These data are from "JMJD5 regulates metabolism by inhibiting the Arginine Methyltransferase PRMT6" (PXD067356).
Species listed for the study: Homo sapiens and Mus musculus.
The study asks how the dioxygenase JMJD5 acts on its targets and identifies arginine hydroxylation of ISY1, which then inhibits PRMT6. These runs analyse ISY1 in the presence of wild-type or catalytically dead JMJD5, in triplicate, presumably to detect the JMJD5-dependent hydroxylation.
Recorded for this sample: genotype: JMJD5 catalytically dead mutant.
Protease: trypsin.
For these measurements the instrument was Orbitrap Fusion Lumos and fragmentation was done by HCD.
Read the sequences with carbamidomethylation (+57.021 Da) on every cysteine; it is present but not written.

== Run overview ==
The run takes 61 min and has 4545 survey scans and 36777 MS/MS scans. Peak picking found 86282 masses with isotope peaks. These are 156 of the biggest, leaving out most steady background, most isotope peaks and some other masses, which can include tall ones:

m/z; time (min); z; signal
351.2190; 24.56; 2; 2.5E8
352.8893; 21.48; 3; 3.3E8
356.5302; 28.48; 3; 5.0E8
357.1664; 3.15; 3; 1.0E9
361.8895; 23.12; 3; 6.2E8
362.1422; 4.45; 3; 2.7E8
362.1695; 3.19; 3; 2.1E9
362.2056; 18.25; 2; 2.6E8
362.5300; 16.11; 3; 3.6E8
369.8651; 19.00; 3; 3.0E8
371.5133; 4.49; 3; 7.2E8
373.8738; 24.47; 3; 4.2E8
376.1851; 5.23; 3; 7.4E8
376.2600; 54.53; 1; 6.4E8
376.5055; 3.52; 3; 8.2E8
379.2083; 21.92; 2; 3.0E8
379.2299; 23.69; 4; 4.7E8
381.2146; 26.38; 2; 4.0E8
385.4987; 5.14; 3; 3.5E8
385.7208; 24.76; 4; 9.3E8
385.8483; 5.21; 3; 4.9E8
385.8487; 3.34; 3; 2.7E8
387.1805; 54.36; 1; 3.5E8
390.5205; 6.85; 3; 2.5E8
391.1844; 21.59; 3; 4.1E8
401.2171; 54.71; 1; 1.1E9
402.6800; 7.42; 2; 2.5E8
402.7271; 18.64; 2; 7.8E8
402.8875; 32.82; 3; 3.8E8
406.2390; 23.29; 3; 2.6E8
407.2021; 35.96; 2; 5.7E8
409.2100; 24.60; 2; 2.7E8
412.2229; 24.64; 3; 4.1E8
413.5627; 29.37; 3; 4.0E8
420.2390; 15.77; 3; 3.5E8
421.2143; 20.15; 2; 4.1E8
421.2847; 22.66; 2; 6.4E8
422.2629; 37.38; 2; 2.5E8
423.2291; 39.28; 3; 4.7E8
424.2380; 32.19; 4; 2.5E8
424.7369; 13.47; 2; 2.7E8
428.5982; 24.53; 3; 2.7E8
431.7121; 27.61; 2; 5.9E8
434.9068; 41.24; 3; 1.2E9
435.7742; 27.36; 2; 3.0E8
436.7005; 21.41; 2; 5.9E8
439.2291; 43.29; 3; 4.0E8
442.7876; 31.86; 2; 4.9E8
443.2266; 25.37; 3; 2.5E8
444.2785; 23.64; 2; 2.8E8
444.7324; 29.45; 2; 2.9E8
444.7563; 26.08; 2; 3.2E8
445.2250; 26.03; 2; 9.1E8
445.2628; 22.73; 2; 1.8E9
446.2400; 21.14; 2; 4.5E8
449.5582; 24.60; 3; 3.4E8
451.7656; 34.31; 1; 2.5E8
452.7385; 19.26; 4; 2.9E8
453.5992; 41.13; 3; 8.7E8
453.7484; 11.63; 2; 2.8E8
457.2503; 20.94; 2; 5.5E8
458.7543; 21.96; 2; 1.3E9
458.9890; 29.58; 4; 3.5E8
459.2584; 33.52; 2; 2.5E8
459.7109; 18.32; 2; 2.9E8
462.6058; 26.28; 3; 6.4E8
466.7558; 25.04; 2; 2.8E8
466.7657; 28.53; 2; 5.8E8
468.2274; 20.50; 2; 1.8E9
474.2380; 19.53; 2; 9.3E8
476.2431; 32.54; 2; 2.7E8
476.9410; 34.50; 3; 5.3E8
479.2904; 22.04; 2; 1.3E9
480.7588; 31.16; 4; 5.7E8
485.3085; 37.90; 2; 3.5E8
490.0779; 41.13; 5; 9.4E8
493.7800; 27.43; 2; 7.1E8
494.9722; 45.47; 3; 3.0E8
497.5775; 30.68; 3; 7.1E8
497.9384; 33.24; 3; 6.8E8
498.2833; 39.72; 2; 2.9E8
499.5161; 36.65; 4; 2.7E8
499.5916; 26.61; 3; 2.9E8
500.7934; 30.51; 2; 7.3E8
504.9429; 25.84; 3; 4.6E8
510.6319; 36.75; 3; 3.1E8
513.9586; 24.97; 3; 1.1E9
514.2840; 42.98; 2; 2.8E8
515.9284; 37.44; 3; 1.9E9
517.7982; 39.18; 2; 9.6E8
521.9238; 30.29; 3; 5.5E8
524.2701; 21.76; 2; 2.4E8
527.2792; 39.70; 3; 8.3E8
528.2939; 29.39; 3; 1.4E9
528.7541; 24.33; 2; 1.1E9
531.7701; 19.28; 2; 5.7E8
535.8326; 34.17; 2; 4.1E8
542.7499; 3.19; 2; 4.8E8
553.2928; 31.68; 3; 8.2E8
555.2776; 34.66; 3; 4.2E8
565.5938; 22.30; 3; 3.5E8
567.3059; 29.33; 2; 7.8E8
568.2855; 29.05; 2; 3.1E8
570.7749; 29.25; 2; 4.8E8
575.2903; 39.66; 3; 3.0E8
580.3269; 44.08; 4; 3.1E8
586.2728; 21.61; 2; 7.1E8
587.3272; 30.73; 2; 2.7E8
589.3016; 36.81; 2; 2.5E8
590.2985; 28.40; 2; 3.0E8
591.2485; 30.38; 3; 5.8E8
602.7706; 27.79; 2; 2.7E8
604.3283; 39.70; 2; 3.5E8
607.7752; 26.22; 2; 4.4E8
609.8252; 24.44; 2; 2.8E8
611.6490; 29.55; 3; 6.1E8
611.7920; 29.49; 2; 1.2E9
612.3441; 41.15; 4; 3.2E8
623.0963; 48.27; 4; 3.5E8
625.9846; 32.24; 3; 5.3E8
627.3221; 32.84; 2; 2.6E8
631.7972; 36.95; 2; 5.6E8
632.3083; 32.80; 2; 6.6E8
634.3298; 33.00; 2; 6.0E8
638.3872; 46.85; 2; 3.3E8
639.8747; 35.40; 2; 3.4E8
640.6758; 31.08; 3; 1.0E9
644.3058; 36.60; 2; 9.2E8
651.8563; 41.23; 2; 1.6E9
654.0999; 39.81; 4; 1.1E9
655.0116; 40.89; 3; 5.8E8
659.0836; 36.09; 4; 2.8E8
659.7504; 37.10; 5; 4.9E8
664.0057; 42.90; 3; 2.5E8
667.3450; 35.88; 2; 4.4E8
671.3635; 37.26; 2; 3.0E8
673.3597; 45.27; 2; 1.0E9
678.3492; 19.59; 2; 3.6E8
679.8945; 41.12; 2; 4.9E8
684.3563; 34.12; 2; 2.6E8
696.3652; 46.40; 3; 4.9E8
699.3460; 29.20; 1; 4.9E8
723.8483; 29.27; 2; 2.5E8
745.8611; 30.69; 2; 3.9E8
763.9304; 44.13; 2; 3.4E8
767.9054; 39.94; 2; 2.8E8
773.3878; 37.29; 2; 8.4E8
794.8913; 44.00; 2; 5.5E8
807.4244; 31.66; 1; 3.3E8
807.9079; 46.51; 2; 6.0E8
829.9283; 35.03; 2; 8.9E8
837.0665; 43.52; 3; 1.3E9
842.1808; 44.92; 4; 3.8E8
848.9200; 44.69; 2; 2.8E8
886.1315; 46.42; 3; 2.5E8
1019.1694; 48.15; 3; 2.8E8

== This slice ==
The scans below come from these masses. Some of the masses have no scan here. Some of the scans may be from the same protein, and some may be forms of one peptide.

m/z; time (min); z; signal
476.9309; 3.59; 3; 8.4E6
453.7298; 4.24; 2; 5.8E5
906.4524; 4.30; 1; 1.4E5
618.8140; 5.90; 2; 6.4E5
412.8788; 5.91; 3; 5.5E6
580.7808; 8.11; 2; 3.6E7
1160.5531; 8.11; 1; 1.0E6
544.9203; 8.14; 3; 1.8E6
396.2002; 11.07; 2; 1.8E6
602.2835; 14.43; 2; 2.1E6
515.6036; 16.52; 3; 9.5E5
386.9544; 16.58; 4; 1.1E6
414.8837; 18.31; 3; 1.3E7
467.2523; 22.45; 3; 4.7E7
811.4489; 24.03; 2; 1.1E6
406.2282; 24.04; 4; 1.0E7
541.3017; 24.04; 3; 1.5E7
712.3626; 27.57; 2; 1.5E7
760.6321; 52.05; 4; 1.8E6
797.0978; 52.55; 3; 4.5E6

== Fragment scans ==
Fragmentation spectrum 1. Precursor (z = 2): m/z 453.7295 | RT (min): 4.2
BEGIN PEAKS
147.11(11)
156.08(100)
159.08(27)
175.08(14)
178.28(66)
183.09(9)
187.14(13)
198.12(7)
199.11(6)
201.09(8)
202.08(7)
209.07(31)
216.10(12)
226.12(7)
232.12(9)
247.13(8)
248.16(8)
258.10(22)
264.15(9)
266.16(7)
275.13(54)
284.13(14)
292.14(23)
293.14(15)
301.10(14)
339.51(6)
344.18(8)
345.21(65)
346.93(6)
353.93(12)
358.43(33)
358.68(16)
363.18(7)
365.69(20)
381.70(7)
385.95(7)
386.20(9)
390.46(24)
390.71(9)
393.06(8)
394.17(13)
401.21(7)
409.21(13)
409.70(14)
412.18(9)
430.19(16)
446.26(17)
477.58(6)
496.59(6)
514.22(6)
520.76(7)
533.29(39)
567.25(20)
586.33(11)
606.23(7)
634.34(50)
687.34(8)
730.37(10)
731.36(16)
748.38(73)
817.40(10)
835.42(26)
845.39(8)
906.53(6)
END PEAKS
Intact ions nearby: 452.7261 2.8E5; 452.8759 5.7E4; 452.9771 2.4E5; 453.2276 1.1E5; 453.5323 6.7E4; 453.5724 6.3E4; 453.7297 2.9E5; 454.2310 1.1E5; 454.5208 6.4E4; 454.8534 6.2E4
ID: ASNTSTPTK
Confidence: high
Alternatives: n/a
Peak assignments: [(147.11, "y1"), (159.08, "b2"), (248.16, "y2"), (345.21, "y3"), (365.69, "y7-H2O++"), (409.21, "y8-H2O++"), (409.70, "y8-NH3++"), (446.26, "y4"), (533.29, "y5"), (634.34, "y6"), (730.37, "y7-H2O"), (731.36, "y7-NH3"), (748.38, "y7"), (817.40, "y8-H2O"), (835.42, "y8")]

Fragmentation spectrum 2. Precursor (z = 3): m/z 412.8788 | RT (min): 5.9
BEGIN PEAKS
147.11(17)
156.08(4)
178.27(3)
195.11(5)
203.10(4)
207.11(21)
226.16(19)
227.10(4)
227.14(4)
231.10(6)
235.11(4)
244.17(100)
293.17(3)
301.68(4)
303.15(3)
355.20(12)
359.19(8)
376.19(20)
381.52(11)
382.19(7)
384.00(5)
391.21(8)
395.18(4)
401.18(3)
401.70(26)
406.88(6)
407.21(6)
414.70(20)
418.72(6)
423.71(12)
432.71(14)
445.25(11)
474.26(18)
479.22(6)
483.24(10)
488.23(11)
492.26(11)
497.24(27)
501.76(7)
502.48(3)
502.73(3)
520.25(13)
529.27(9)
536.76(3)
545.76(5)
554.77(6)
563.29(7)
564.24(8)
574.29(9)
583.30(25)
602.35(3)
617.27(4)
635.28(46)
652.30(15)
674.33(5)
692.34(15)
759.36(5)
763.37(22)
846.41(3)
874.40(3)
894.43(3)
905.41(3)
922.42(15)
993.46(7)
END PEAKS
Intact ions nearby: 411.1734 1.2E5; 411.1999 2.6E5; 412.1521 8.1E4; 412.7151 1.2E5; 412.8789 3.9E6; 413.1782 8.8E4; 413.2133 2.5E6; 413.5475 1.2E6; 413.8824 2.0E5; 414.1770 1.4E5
ID: AYREDKTEPK
Confidence: high
Alternatives: n/a
Peak assignments: [(147.11, "y1"), (203.10, "int(TE-CO)"), (207.11, "a2"), (226.16, "y2-H2O"), (227.10, "int(EP)"), (227.14, "y2-NH3"), (231.10, "int(TE)"), (235.11, "b2"), (244.17, "y2"), (293.17, "y5-NH3++"), (301.68, "y5++"), (355.20, "y3-H2O"), (359.19, "y6++"), (382.19, "b6++"), (391.21, "b3"), (401.18, "int(RED)"), (406.88, "p-H2O+++"), (407.21, "p-NH3+++"), (414.70, "y7-H2O++"), (423.71, "y7++"), (432.71, "b7++"), (474.26, "y4"), (488.23, "b8-H2O++"), (492.26, "a4"), (497.24, "b8++"), (501.76, "y8++"), (520.25, "b4"), (529.27, "int(REDK)"), (536.76, "b9-H2O++"), (545.76, "b9++"), (564.24, "int(YRED)"), (574.29, "y9-H2O++"), (583.30, "y9++"), (602.35, "y5"), (617.27, "b5-H2O"), (635.28, "b5"), (763.37, "b6"), (993.46, "b8")]

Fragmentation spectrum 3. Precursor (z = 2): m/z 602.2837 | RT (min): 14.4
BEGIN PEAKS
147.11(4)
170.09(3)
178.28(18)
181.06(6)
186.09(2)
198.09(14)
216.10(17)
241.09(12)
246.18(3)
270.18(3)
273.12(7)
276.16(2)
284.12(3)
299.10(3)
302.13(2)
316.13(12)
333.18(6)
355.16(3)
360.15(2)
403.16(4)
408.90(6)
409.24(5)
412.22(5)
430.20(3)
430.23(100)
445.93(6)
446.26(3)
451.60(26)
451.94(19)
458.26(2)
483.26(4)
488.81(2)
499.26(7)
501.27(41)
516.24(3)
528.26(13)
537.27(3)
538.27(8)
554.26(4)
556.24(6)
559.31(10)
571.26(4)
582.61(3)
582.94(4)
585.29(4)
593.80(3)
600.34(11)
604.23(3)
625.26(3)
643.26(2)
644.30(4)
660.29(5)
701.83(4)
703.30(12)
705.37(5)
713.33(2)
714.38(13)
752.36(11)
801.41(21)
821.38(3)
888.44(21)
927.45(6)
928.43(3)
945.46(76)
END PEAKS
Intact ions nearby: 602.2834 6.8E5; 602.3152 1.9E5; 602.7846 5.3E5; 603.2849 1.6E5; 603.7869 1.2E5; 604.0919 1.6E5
ID: [Carbamyl]-SQGSSNVAPGEK
Confidence: fairly high
Alternatives: n/a
Peak assignments: [(147.11, "y1"), (186.09, "int(QG)"), (241.09, "b2-H2O"), (273.12, "int(QGS)"), (276.16, "y2"), (284.12, "int(PGE)"), (299.10, "b3-NH3"), (316.13, "b3"), (333.18, "y3"), (355.16, "int(APGE)"), (360.15, "int(QGSS)"), (403.16, "b4"), (412.22, "y4-H2O"), (430.23, "y4"), (483.26, "y5-H2O"), (501.27, "y5"), (528.26, "y11-H2O++"), (537.27, "y11++"), (600.34, "y6"), (604.23, "b6"), (703.30, "b7"), (714.38, "y7"), (801.41, "y8"), (888.44, "y9"), (927.45, "y10-H2O"), (928.43, "y10-NH3"), (945.46, "y10")]

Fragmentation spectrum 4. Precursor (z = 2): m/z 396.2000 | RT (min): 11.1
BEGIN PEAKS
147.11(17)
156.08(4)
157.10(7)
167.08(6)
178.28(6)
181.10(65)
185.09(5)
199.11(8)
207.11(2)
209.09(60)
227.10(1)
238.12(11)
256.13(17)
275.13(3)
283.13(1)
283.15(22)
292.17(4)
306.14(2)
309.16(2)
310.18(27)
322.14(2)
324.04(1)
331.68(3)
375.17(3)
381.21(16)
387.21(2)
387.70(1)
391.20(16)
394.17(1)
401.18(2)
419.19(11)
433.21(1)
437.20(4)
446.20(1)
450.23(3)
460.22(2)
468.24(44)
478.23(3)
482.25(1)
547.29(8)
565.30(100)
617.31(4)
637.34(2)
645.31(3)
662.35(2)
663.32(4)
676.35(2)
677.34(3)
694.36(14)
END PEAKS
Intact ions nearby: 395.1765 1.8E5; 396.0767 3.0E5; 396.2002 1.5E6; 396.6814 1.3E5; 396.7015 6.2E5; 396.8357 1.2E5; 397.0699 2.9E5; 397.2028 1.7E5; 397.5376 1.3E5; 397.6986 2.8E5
ID: EPPSAYK
Confidence: high
Alternatives: n/a
Peak assignments: [(147.11, "y1"), (157.10, "int(PS-CO)"), (167.08, "int(PS-H2O)"), (185.09, "int(PS)"), (199.11, "a2"), (209.09, "b2-H2O"), (227.10, "b2"), (238.12, "int(PSA-H2O)"), (256.13, "int(PSA)"), (283.15, "y5++"), (292.17, "y2-H2O"), (306.14, "b3-H2O"), (310.18, "y2"), (322.14, "int(SAY)"), (331.68, "y6++"), (381.21, "y3"), (419.19, "int(PSAY)"), (450.23, "y4-H2O"), (468.24, "y4"), (547.29, "y5-H2O"), (565.30, "y5"), (662.35, "y6")]

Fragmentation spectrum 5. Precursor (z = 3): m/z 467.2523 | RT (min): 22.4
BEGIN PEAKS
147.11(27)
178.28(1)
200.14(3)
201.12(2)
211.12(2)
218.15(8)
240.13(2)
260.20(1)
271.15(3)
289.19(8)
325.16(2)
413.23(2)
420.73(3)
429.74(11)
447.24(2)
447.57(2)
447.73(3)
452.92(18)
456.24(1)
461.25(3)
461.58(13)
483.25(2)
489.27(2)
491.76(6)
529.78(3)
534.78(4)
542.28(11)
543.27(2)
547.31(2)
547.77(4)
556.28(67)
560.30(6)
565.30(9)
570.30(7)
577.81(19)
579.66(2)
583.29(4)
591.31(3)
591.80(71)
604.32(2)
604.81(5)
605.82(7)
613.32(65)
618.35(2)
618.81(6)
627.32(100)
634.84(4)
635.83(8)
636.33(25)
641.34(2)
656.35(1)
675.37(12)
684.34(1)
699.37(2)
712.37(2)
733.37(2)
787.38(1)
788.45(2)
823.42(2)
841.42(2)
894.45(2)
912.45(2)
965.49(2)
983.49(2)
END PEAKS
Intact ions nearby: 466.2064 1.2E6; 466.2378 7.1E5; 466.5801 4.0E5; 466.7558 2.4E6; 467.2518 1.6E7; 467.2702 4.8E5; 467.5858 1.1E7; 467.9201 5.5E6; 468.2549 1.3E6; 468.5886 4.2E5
ID: [Carbamyl]-ARAAEAARAAEAAK
Confidence: medium
Alternatives: n/a
Peak assignments: [(147.11, "y1"), (200.14, "y2-H2O"), (201.12, "y2-NH3"), (218.15, "y2"), (271.15, "b2"), (289.19, "y3"), (325.16, "b3-NH3"), (413.23, "b4"), (420.73, "b8++"), (429.74, "y9++"), (447.24, "b9-H2O++"), (447.73, "b9-NH3++"), (456.24, "b9++"), (461.25, "p-H2O+++"), (461.58, "p-NH3+++"), (483.25, "b10-NH3++"), (489.27, "y5"), (491.76, "b10++"), (529.78, "y11++"), (547.77, "b11-NH3++"), (556.28, "b11++"), (560.30, "y6"), (565.30, "y12++"), (583.29, "b12-NH3++"), (591.80, "b12++"), (618.81, "b13-NH3++"), (627.32, "b13++"), (634.84, "y13-NH3++"), (656.35, "a7"), (684.34, "b7"), (699.37, "y7-NH3"), (823.42, "b8-NH3"), (894.45, "b9-NH3"), (965.49, "b10-NH3")]

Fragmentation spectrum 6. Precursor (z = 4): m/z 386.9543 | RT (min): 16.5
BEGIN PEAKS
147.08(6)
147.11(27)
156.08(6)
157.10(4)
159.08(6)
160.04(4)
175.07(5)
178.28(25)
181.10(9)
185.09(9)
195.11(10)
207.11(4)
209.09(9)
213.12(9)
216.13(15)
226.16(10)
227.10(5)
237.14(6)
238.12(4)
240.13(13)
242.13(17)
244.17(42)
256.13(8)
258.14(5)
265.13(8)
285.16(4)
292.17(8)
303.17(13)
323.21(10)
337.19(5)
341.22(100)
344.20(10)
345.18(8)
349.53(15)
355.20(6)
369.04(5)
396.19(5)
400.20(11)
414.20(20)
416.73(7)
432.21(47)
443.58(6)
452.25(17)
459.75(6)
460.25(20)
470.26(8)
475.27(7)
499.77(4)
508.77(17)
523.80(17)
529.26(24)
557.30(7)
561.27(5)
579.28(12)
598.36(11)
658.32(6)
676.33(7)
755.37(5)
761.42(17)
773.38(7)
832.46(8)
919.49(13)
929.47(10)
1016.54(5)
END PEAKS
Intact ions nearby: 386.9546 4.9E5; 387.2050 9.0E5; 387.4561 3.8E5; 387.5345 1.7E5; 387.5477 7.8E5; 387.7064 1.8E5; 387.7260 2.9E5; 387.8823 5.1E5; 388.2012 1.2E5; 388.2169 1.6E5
ID: SSKEPPSAYKEPPK
Confidence: high
Alternatives: n/a
Peak assignments: [(147.08, "a2"), (147.11, "y1"), (157.10, "int(PS-CO)"), (159.08, "int(SA)"), (175.07, "b2"), (185.09, "int(PS)"), (195.11, "int(PP)"), (209.09, "int(EP-H2O)"), (216.13, "int(SK)"), (226.16, "y2-H2O"), (227.10, "int(EP)"), (240.13, "int(KE-H2O)"), (244.17, "y2"), (256.13, "b5-H2O++"), (258.14, "int(KE)"), (265.13, "b5++"), (285.16, "b3-H2O"), (292.17, "int(YK)"), (303.17, "b3"), (323.21, "y3-H2O"), (337.19, "int(KEP-H2O)"), (341.22, "y3"), (345.18, "int(SKE)"), (355.20, "int(KEP)"), (414.20, "b4-H2O"), (416.73, "y7++"), (432.21, "b4"), (452.25, "y4-H2O"), (460.25, "y8++"), (470.26, "y4"), (499.77, "y9-H2O++"), (508.77, "y9++"), (529.26, "b5"), (557.30, "y10++"), (598.36, "y5"), (676.33, "int(PSAYKE)"), (761.42, "y6"), (832.46, "y7"), (919.49, "y8"), (1016.54, "y9")]

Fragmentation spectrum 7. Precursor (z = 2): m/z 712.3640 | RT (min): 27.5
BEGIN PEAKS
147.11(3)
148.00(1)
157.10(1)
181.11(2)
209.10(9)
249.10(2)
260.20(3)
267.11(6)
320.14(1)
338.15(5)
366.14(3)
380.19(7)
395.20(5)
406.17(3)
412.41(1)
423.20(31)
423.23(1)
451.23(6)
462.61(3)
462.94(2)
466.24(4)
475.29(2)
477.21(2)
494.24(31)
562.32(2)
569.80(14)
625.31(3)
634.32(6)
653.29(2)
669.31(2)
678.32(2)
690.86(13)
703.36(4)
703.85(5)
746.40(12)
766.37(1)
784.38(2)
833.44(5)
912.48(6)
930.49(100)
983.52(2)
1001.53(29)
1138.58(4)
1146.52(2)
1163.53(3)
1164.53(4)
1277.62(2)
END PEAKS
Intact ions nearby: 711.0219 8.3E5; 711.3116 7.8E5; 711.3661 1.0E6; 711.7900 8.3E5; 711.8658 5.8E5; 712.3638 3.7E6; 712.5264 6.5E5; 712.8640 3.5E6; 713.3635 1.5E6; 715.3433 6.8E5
ID: [Carbamyl]-IEHAPSPSSGGTLK
Confidence: fairly high
Alternatives: n/a
Peak assignments: [(147.11, "y1"), (157.10, "b1"), (181.11, "int(HA-CO)"), (209.10, "int(HA)"), (249.10, "int(EH-H2O)"), (260.20, "y2"), (267.11, "int(EH)"), (320.14, "int(EHA-H2O)"), (338.15, "int(EHA)"), (395.20, "a3"), (423.20, "b3"), (466.24, "a4"), (475.29, "y5"), (494.24, "b4"), (562.32, "y6"), (569.80, "y12++"), (625.31, "y13-H2O++"), (634.32, "y13++"), (678.32, "b6"), (703.36, "p-H2O++"), (703.85, "p-NH3++"), (746.40, "y8"), (833.44, "y9"), (912.48, "y10-H2O"), (930.49, "y10"), (983.52, "y11-H2O"), (1001.53, "y11"), (1138.58, "y12"), (1146.52, "b12-H2O"), (1164.53, "b12"), (1277.62, "b13")]

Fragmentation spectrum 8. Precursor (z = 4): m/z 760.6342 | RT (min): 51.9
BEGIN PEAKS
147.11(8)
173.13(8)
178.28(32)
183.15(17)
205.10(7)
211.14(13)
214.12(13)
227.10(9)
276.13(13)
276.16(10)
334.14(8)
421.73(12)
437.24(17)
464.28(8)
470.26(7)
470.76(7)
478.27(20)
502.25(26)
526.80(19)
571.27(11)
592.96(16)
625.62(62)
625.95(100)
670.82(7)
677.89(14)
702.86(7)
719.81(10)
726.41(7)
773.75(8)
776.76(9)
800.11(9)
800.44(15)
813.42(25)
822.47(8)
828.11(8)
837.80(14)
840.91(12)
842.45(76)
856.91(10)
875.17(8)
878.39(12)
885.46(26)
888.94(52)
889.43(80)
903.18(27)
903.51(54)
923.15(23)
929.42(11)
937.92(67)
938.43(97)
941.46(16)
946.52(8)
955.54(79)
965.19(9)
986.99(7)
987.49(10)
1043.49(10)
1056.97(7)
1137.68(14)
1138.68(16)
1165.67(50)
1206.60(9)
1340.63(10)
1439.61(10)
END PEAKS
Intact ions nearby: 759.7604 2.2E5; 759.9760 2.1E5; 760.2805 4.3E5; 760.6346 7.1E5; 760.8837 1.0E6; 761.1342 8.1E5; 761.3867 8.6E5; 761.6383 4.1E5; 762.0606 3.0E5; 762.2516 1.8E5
ID: LRCLLADLPLPPELPGGDDLSKS[Phospho]PEEK
Confidence: medium
Alternatives: LRCLLADLPLPPELPGGDDLS[Phospho]KSPEEK (very low)
Peak assignments, taking the likeliest candidate: [(147.11, "y1"), (276.16, "y2"), (421.73, "b7++"), (437.24, "int(LPPE)"), (478.27, "b8++"), (502.25, "y4"), (526.80, "b9++"), (571.27, "y5-H3PO4"), (625.62, "y17+++"), (625.95, "y17+++ isotope"), (670.82, "y13-H3PO4++"), (719.81, "y13++"), (842.45, "b7"), (888.94, "y17-H3PO4++"), (889.43, "y17-H3PO4++ isotope"), (937.92, "y17++"), (938.43, "y17++ isotope"), (955.54, "b8"), (1137.68, "a10"), (1138.68, "a10 isotope"), (1165.67, "b10"), (1340.63, "y13-H3PO4")]

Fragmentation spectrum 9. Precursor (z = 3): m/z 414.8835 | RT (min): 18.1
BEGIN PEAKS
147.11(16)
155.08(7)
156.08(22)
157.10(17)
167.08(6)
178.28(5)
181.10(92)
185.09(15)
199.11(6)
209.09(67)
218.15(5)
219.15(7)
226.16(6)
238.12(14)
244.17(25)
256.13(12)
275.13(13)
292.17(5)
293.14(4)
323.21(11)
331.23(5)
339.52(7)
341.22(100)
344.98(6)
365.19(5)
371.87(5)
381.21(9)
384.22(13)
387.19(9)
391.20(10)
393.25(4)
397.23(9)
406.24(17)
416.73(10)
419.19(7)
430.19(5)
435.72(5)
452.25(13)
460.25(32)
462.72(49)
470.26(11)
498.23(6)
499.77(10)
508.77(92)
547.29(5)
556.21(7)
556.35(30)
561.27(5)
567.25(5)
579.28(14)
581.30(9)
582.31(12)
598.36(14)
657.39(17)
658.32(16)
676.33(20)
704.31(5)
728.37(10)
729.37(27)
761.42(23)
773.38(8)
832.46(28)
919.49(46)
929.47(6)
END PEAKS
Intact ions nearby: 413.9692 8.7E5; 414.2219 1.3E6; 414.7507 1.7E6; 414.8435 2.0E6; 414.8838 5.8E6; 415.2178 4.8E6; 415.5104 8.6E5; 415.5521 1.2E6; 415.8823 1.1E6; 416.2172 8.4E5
Relative to scan 6, the neutral mass is about 302.16 Da lighter. Recurring here: scan 6's y4, y5, y6, y7, y7++, y8, y8++ and y9++.
ID: EPPSAYKEPPK
Confidence: high
Alternatives: n/a
Peak assignments: [(147.11, "y1"), (157.10, "int(PS-CO)"), (167.08, "int(PS-H2O)"), (185.09, "int(PS)"), (199.11, "a2"), (209.09, "b2-H2O"), (226.16, "y2-H2O"), (238.12, "int(PSA-H2O)"), (244.17, "y2"), (256.13, "int(PSA)"), (292.17, "int(YK)"), (323.21, "y3-H2O"), (339.52, "y9+++"), (341.22, "y3"), (371.87, "y10+++"), (381.21, "y6++"), (387.19, "b7++"), (416.73, "y7++"), (419.19, "int(PSAY)"), (452.25, "y4-H2O"), (460.25, "y8++"), (470.26, "y4"), (499.77, "y9-H2O++"), (508.77, "y9++"), (547.29, "int(PSAYK)"), (598.36, "y5"), (676.33, "int(PSAYKE)"), (761.42, "y6"), (773.38, "b7"), (832.46, "y7"), (919.49, "y8")]

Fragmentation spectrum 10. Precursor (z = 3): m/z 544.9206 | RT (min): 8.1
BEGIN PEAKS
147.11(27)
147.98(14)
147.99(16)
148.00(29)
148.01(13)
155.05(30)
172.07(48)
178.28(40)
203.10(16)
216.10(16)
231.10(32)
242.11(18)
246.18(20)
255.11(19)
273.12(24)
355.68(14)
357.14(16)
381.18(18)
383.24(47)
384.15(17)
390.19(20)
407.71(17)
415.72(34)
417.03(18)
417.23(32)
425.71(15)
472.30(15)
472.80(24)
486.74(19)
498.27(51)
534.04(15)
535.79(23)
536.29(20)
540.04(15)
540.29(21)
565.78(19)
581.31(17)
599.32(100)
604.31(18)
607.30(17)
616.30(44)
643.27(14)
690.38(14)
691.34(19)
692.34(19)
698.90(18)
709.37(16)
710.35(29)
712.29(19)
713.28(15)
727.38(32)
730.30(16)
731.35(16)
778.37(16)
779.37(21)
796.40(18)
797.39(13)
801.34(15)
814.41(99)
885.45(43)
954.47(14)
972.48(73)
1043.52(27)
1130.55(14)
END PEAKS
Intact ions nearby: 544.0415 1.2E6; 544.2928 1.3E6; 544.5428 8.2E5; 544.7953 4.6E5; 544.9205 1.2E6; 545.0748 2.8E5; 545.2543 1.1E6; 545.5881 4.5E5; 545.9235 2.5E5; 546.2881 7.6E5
ID: GNTETSASASQTN[Deamidated]HVK
Confidence: high
Alternatives: n/a
Peak assignments: [(147.11, "y1"), (155.05, "b2-NH3"), (172.07, "b2"), (203.10, "int(TE-CO)"), (216.10, "int(NT)"), (231.10, "int(TE)"), (246.18, "y2"), (255.11, "b3-H2O"), (273.12, "b3"), (355.68, "y6-NH3++"), (383.24, "y3"), (384.15, "b4-H2O"), (407.71, "y7++"), (486.74, "y9++"), (498.27, "y4"), (565.78, "y11++"), (581.31, "y5-H2O"), (599.32, "y5"), (607.30, "y12-H2O++"), (616.30, "y12++"), (643.27, "b7-H2O"), (709.37, "y6-H2O"), (710.35, "y6-NH3"), (727.38, "y6"), (730.30, "b8-H2O"), (731.35, "y14++"), (796.40, "y7-H2O"), (797.39, "y7-NH3"), (801.34, "b9-H2O"), (814.41, "y7"), (885.45, "y8"), (954.47, "y9-H2O"), (972.48, "y9"), (1043.52, "y10"), (1130.55, "y11")]

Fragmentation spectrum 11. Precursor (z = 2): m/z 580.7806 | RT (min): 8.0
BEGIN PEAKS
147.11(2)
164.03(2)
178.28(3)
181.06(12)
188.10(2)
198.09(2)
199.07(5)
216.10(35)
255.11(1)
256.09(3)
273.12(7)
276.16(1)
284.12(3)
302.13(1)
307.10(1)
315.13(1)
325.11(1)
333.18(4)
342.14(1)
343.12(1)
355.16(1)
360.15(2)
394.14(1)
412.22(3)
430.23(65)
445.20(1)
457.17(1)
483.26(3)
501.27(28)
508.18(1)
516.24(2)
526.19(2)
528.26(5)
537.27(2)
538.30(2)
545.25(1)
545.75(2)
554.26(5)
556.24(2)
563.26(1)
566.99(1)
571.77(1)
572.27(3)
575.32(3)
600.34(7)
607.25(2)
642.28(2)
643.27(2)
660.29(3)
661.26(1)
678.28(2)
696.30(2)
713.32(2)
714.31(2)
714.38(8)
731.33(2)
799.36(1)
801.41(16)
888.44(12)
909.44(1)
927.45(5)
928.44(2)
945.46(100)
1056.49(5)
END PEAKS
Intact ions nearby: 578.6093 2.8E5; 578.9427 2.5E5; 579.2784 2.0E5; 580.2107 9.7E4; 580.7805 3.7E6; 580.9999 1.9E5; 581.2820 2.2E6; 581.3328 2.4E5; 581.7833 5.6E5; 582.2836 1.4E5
Compared with scan 3, this peptide measures about 43.01 Da lighter. Shared peaks include that scan's y4, y5, y6, y7, y8, y9, y10 and y11++. Shifted by that mass: that scan's b3 to 273.12, b4 to 360.15, b7 to 660.29.
ID: SQGSSNVAPGEK
Confidence: high
Alternatives: n/a
Peak assignments: [(147.11, "y1"), (188.10, "a2"), (198.09, "b2-H2O"), (199.07, "b2-NH3"), (216.10, "b2"), (255.11, "b3-H2O"), (256.09, "b3-NH3"), (273.12, "b3"), (276.16, "y2"), (284.12, "int(PGE)"), (333.18, "y3"), (342.14, "b4-H2O"), (343.12, "b4-NH3"), (355.16, "int(APGE)"), (360.15, "b4"), (412.22, "y4-H2O"), (430.23, "y4"), (483.26, "y5-H2O"), (501.27, "y5"), (528.26, "y11-H2O++"), (537.27, "y11++"), (571.77, "p-H2O++"), (572.27, "p-NH3++"), (600.34, "y6"), (642.28, "b7-H2O"), (643.27, "b7-NH3"), (660.29, "b7"), (713.32, "b8-H2O"), (714.31, "b8-NH3"), (714.38, "y7"), (731.33, "b8"), (801.41, "y8"), (888.44, "y9"), (927.45, "y10-H2O"), (928.44, "y10-NH3"), (945.46, "y10"), (1056.49, "y11-NH3")]

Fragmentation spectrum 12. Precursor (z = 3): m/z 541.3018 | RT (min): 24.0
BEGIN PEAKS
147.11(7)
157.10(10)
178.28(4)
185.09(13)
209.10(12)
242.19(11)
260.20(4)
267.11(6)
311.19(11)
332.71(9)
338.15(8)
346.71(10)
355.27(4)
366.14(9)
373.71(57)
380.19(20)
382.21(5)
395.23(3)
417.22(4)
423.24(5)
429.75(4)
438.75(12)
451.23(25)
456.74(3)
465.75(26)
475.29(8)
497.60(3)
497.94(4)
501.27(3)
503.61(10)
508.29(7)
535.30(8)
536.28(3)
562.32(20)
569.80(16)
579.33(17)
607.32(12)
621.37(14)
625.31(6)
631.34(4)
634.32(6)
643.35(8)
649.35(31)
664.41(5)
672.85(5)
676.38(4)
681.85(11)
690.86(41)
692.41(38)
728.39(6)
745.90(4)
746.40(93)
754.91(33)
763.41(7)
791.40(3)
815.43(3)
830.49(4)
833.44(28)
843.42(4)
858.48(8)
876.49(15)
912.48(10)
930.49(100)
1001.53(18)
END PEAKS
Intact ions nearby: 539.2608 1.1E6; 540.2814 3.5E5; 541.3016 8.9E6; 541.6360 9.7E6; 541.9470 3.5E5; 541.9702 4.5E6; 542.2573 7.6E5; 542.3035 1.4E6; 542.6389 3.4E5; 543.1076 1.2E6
Against scan 7, the neutral mass is about 198.17 Da heavier. The peaks in common include scan 7's y5, y6, y8, y9, y10, y11, y12++ and y13++. Moved by the same mass: scan 7's b1 to 355.27 (b3 here), b3 to 621.37 (b5 here), b4 to 692.41 (b6 here), b6 to 876.49 (b8 here).
ID: IKIEHAPSPSSGGTLK
Confidence: high
Alternatives: n/a
Peak assignments: [(147.11, "y1"), (157.10, "int(PS-CO)"), (185.09, "int(PS)"), (209.10, "int(HA)"), (242.19, "b2"), (260.20, "y2"), (267.11, "int(EH)"), (311.19, "b5++"), (338.15, "int(EHA)"), (346.71, "b6++"), (355.27, "b3"), (373.71, "y8++"), (380.19, "int(IEH)"), (395.23, "b7++"), (417.22, "y9++"), (429.75, "b8-H2O++"), (438.75, "b8++"), (451.23, "int(IEHA)"), (456.74, "y10-H2O++"), (465.75, "y10++"), (475.29, "y5"), (501.27, "y11++"), (503.61, "y15+++"), (508.29, "int(KIEH)"), (535.30, "p-H2O+++"), (562.32, "y6"), (569.80, "y12++"), (621.37, "b5"), (625.31, "y13-H2O++"), (634.32, "y13++"), (649.35, "y7"), (664.41, "a6"), (672.85, "b14-H2O++"), (681.85, "b14++"), (690.86, "y14++"), (692.41, "b6"), (728.39, "y8-H2O"), (745.90, "y15-H2O++"), (746.40, "y8"), (754.91, "y15++"), (815.43, "y9-H2O"), (833.44, "y9"), (858.48, "b8-H2O"), (876.49, "b8"), (912.48, "y10-H2O"), (930.49, "y10"), (1001.53, "y11")]

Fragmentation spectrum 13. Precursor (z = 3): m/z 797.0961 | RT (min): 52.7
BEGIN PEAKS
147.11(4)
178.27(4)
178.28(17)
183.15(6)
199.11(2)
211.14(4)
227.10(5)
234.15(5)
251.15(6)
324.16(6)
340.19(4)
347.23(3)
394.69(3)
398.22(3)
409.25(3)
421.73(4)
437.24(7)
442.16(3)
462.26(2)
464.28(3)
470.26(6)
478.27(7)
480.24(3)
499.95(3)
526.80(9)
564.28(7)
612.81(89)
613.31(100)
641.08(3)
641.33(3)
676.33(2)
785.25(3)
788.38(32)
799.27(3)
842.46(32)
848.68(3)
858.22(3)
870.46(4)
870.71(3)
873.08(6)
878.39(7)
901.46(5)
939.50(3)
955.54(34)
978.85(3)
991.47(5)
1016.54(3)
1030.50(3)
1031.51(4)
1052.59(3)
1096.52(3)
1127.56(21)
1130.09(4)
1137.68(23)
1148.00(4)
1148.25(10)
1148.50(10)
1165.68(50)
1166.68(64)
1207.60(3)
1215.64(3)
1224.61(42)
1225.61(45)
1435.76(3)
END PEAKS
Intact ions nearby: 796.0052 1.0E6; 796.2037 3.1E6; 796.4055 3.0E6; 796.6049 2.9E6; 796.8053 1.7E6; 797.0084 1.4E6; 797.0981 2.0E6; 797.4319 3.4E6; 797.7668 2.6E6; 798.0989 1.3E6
ID: LRCLLADLPLPPELPGGDDLSK
Confidence: high
Alternatives: n/a
Peak assignments: [(147.11, "y1"), (183.15, "int(LP-CO)"), (199.11, "int(PE-CO)"), (211.14, "int(LP)"), (227.10, "int(PE)"), (234.15, "y2"), (324.16, "int(PPE)"), (340.19, "int(PEL)"), (347.23, "y3"), (394.69, "y8++"), (421.73, "b7++"), (437.24, "int(LPPE)"), (442.16, "int(PGGDD)"), (462.26, "y4"), (478.27, "b8++"), (526.80, "b9++"), (564.28, "y11++"), (612.81, "y12++"), (613.31, "y12++ isotope"), (788.38, "y8"), (842.46, "b7"), (901.46, "y9"), (955.54, "b8"), (1030.50, "y10"), (1031.51, "y10 isotope"), (1052.59, "b9"), (1127.56, "y11"), (1130.09, "y21-NH3++"), (1137.68, "a10"), (1165.68, "b10"), (1166.68, "b10 isotope"), (1224.61, "y12"), (1225.61, "y12 isotope")]

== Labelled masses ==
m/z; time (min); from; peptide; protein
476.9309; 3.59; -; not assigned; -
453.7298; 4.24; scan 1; ASNTSTPTK; CDK13
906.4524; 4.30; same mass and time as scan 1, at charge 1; ASNTSTPTK; CDK13
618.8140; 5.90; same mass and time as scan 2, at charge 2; AYREDKTEPK; CDK13
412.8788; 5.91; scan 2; AYREDKTEPK; CDK13
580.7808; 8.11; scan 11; SQGSSNVAPGEK; a variant or close relative of CDK13
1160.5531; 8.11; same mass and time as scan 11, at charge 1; SQGSSNVAPGEK; a variant or close relative of CDK13
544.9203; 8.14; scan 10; GNTETSASASQTN[Deamidated]HVK; CDK13
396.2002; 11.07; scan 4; EPPSAYK; CDK13
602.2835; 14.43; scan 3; [Carbamyl]-SQGSSNVAPGEK; a variant or close relative of CDK13
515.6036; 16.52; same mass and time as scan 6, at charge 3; SSKEPPSAYKEPPK; CDK13
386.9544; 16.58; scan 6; SSKEPPSAYKEPPK; CDK13
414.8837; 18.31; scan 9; EPPSAYKEPPK; CDK13
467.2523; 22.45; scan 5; [Carbamyl]-ARAAEAARAAEAAK (uncertain); CDK13, if the peptide is right
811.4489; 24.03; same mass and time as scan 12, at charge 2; IKIEHAPSPSSGGTLK; CDK13
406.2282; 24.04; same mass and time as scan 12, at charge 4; IKIEHAPSPSSGGTLK; CDK13
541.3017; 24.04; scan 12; IKIEHAPSPSSGGTLK; CDK13
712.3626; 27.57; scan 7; [Carbamyl]-IEHAPSPSSGGTLK; CDK13
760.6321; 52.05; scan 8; LRCLLADLPLPPELPGGDDLSKS[Phospho]PEEK (site uncertain); CDK13
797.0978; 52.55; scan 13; LRCLLADLPLPPELPGGDDLSK; CDK13

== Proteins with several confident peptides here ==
- Scans 1, 2, 3, 4, 6, 7, 8, 9, 10, 11, 12 and 13: 11 peptides of Cyclin-dependent kinase 13 (CDK13, Q14004) or of its close relatives. Scan 5 may belong here too.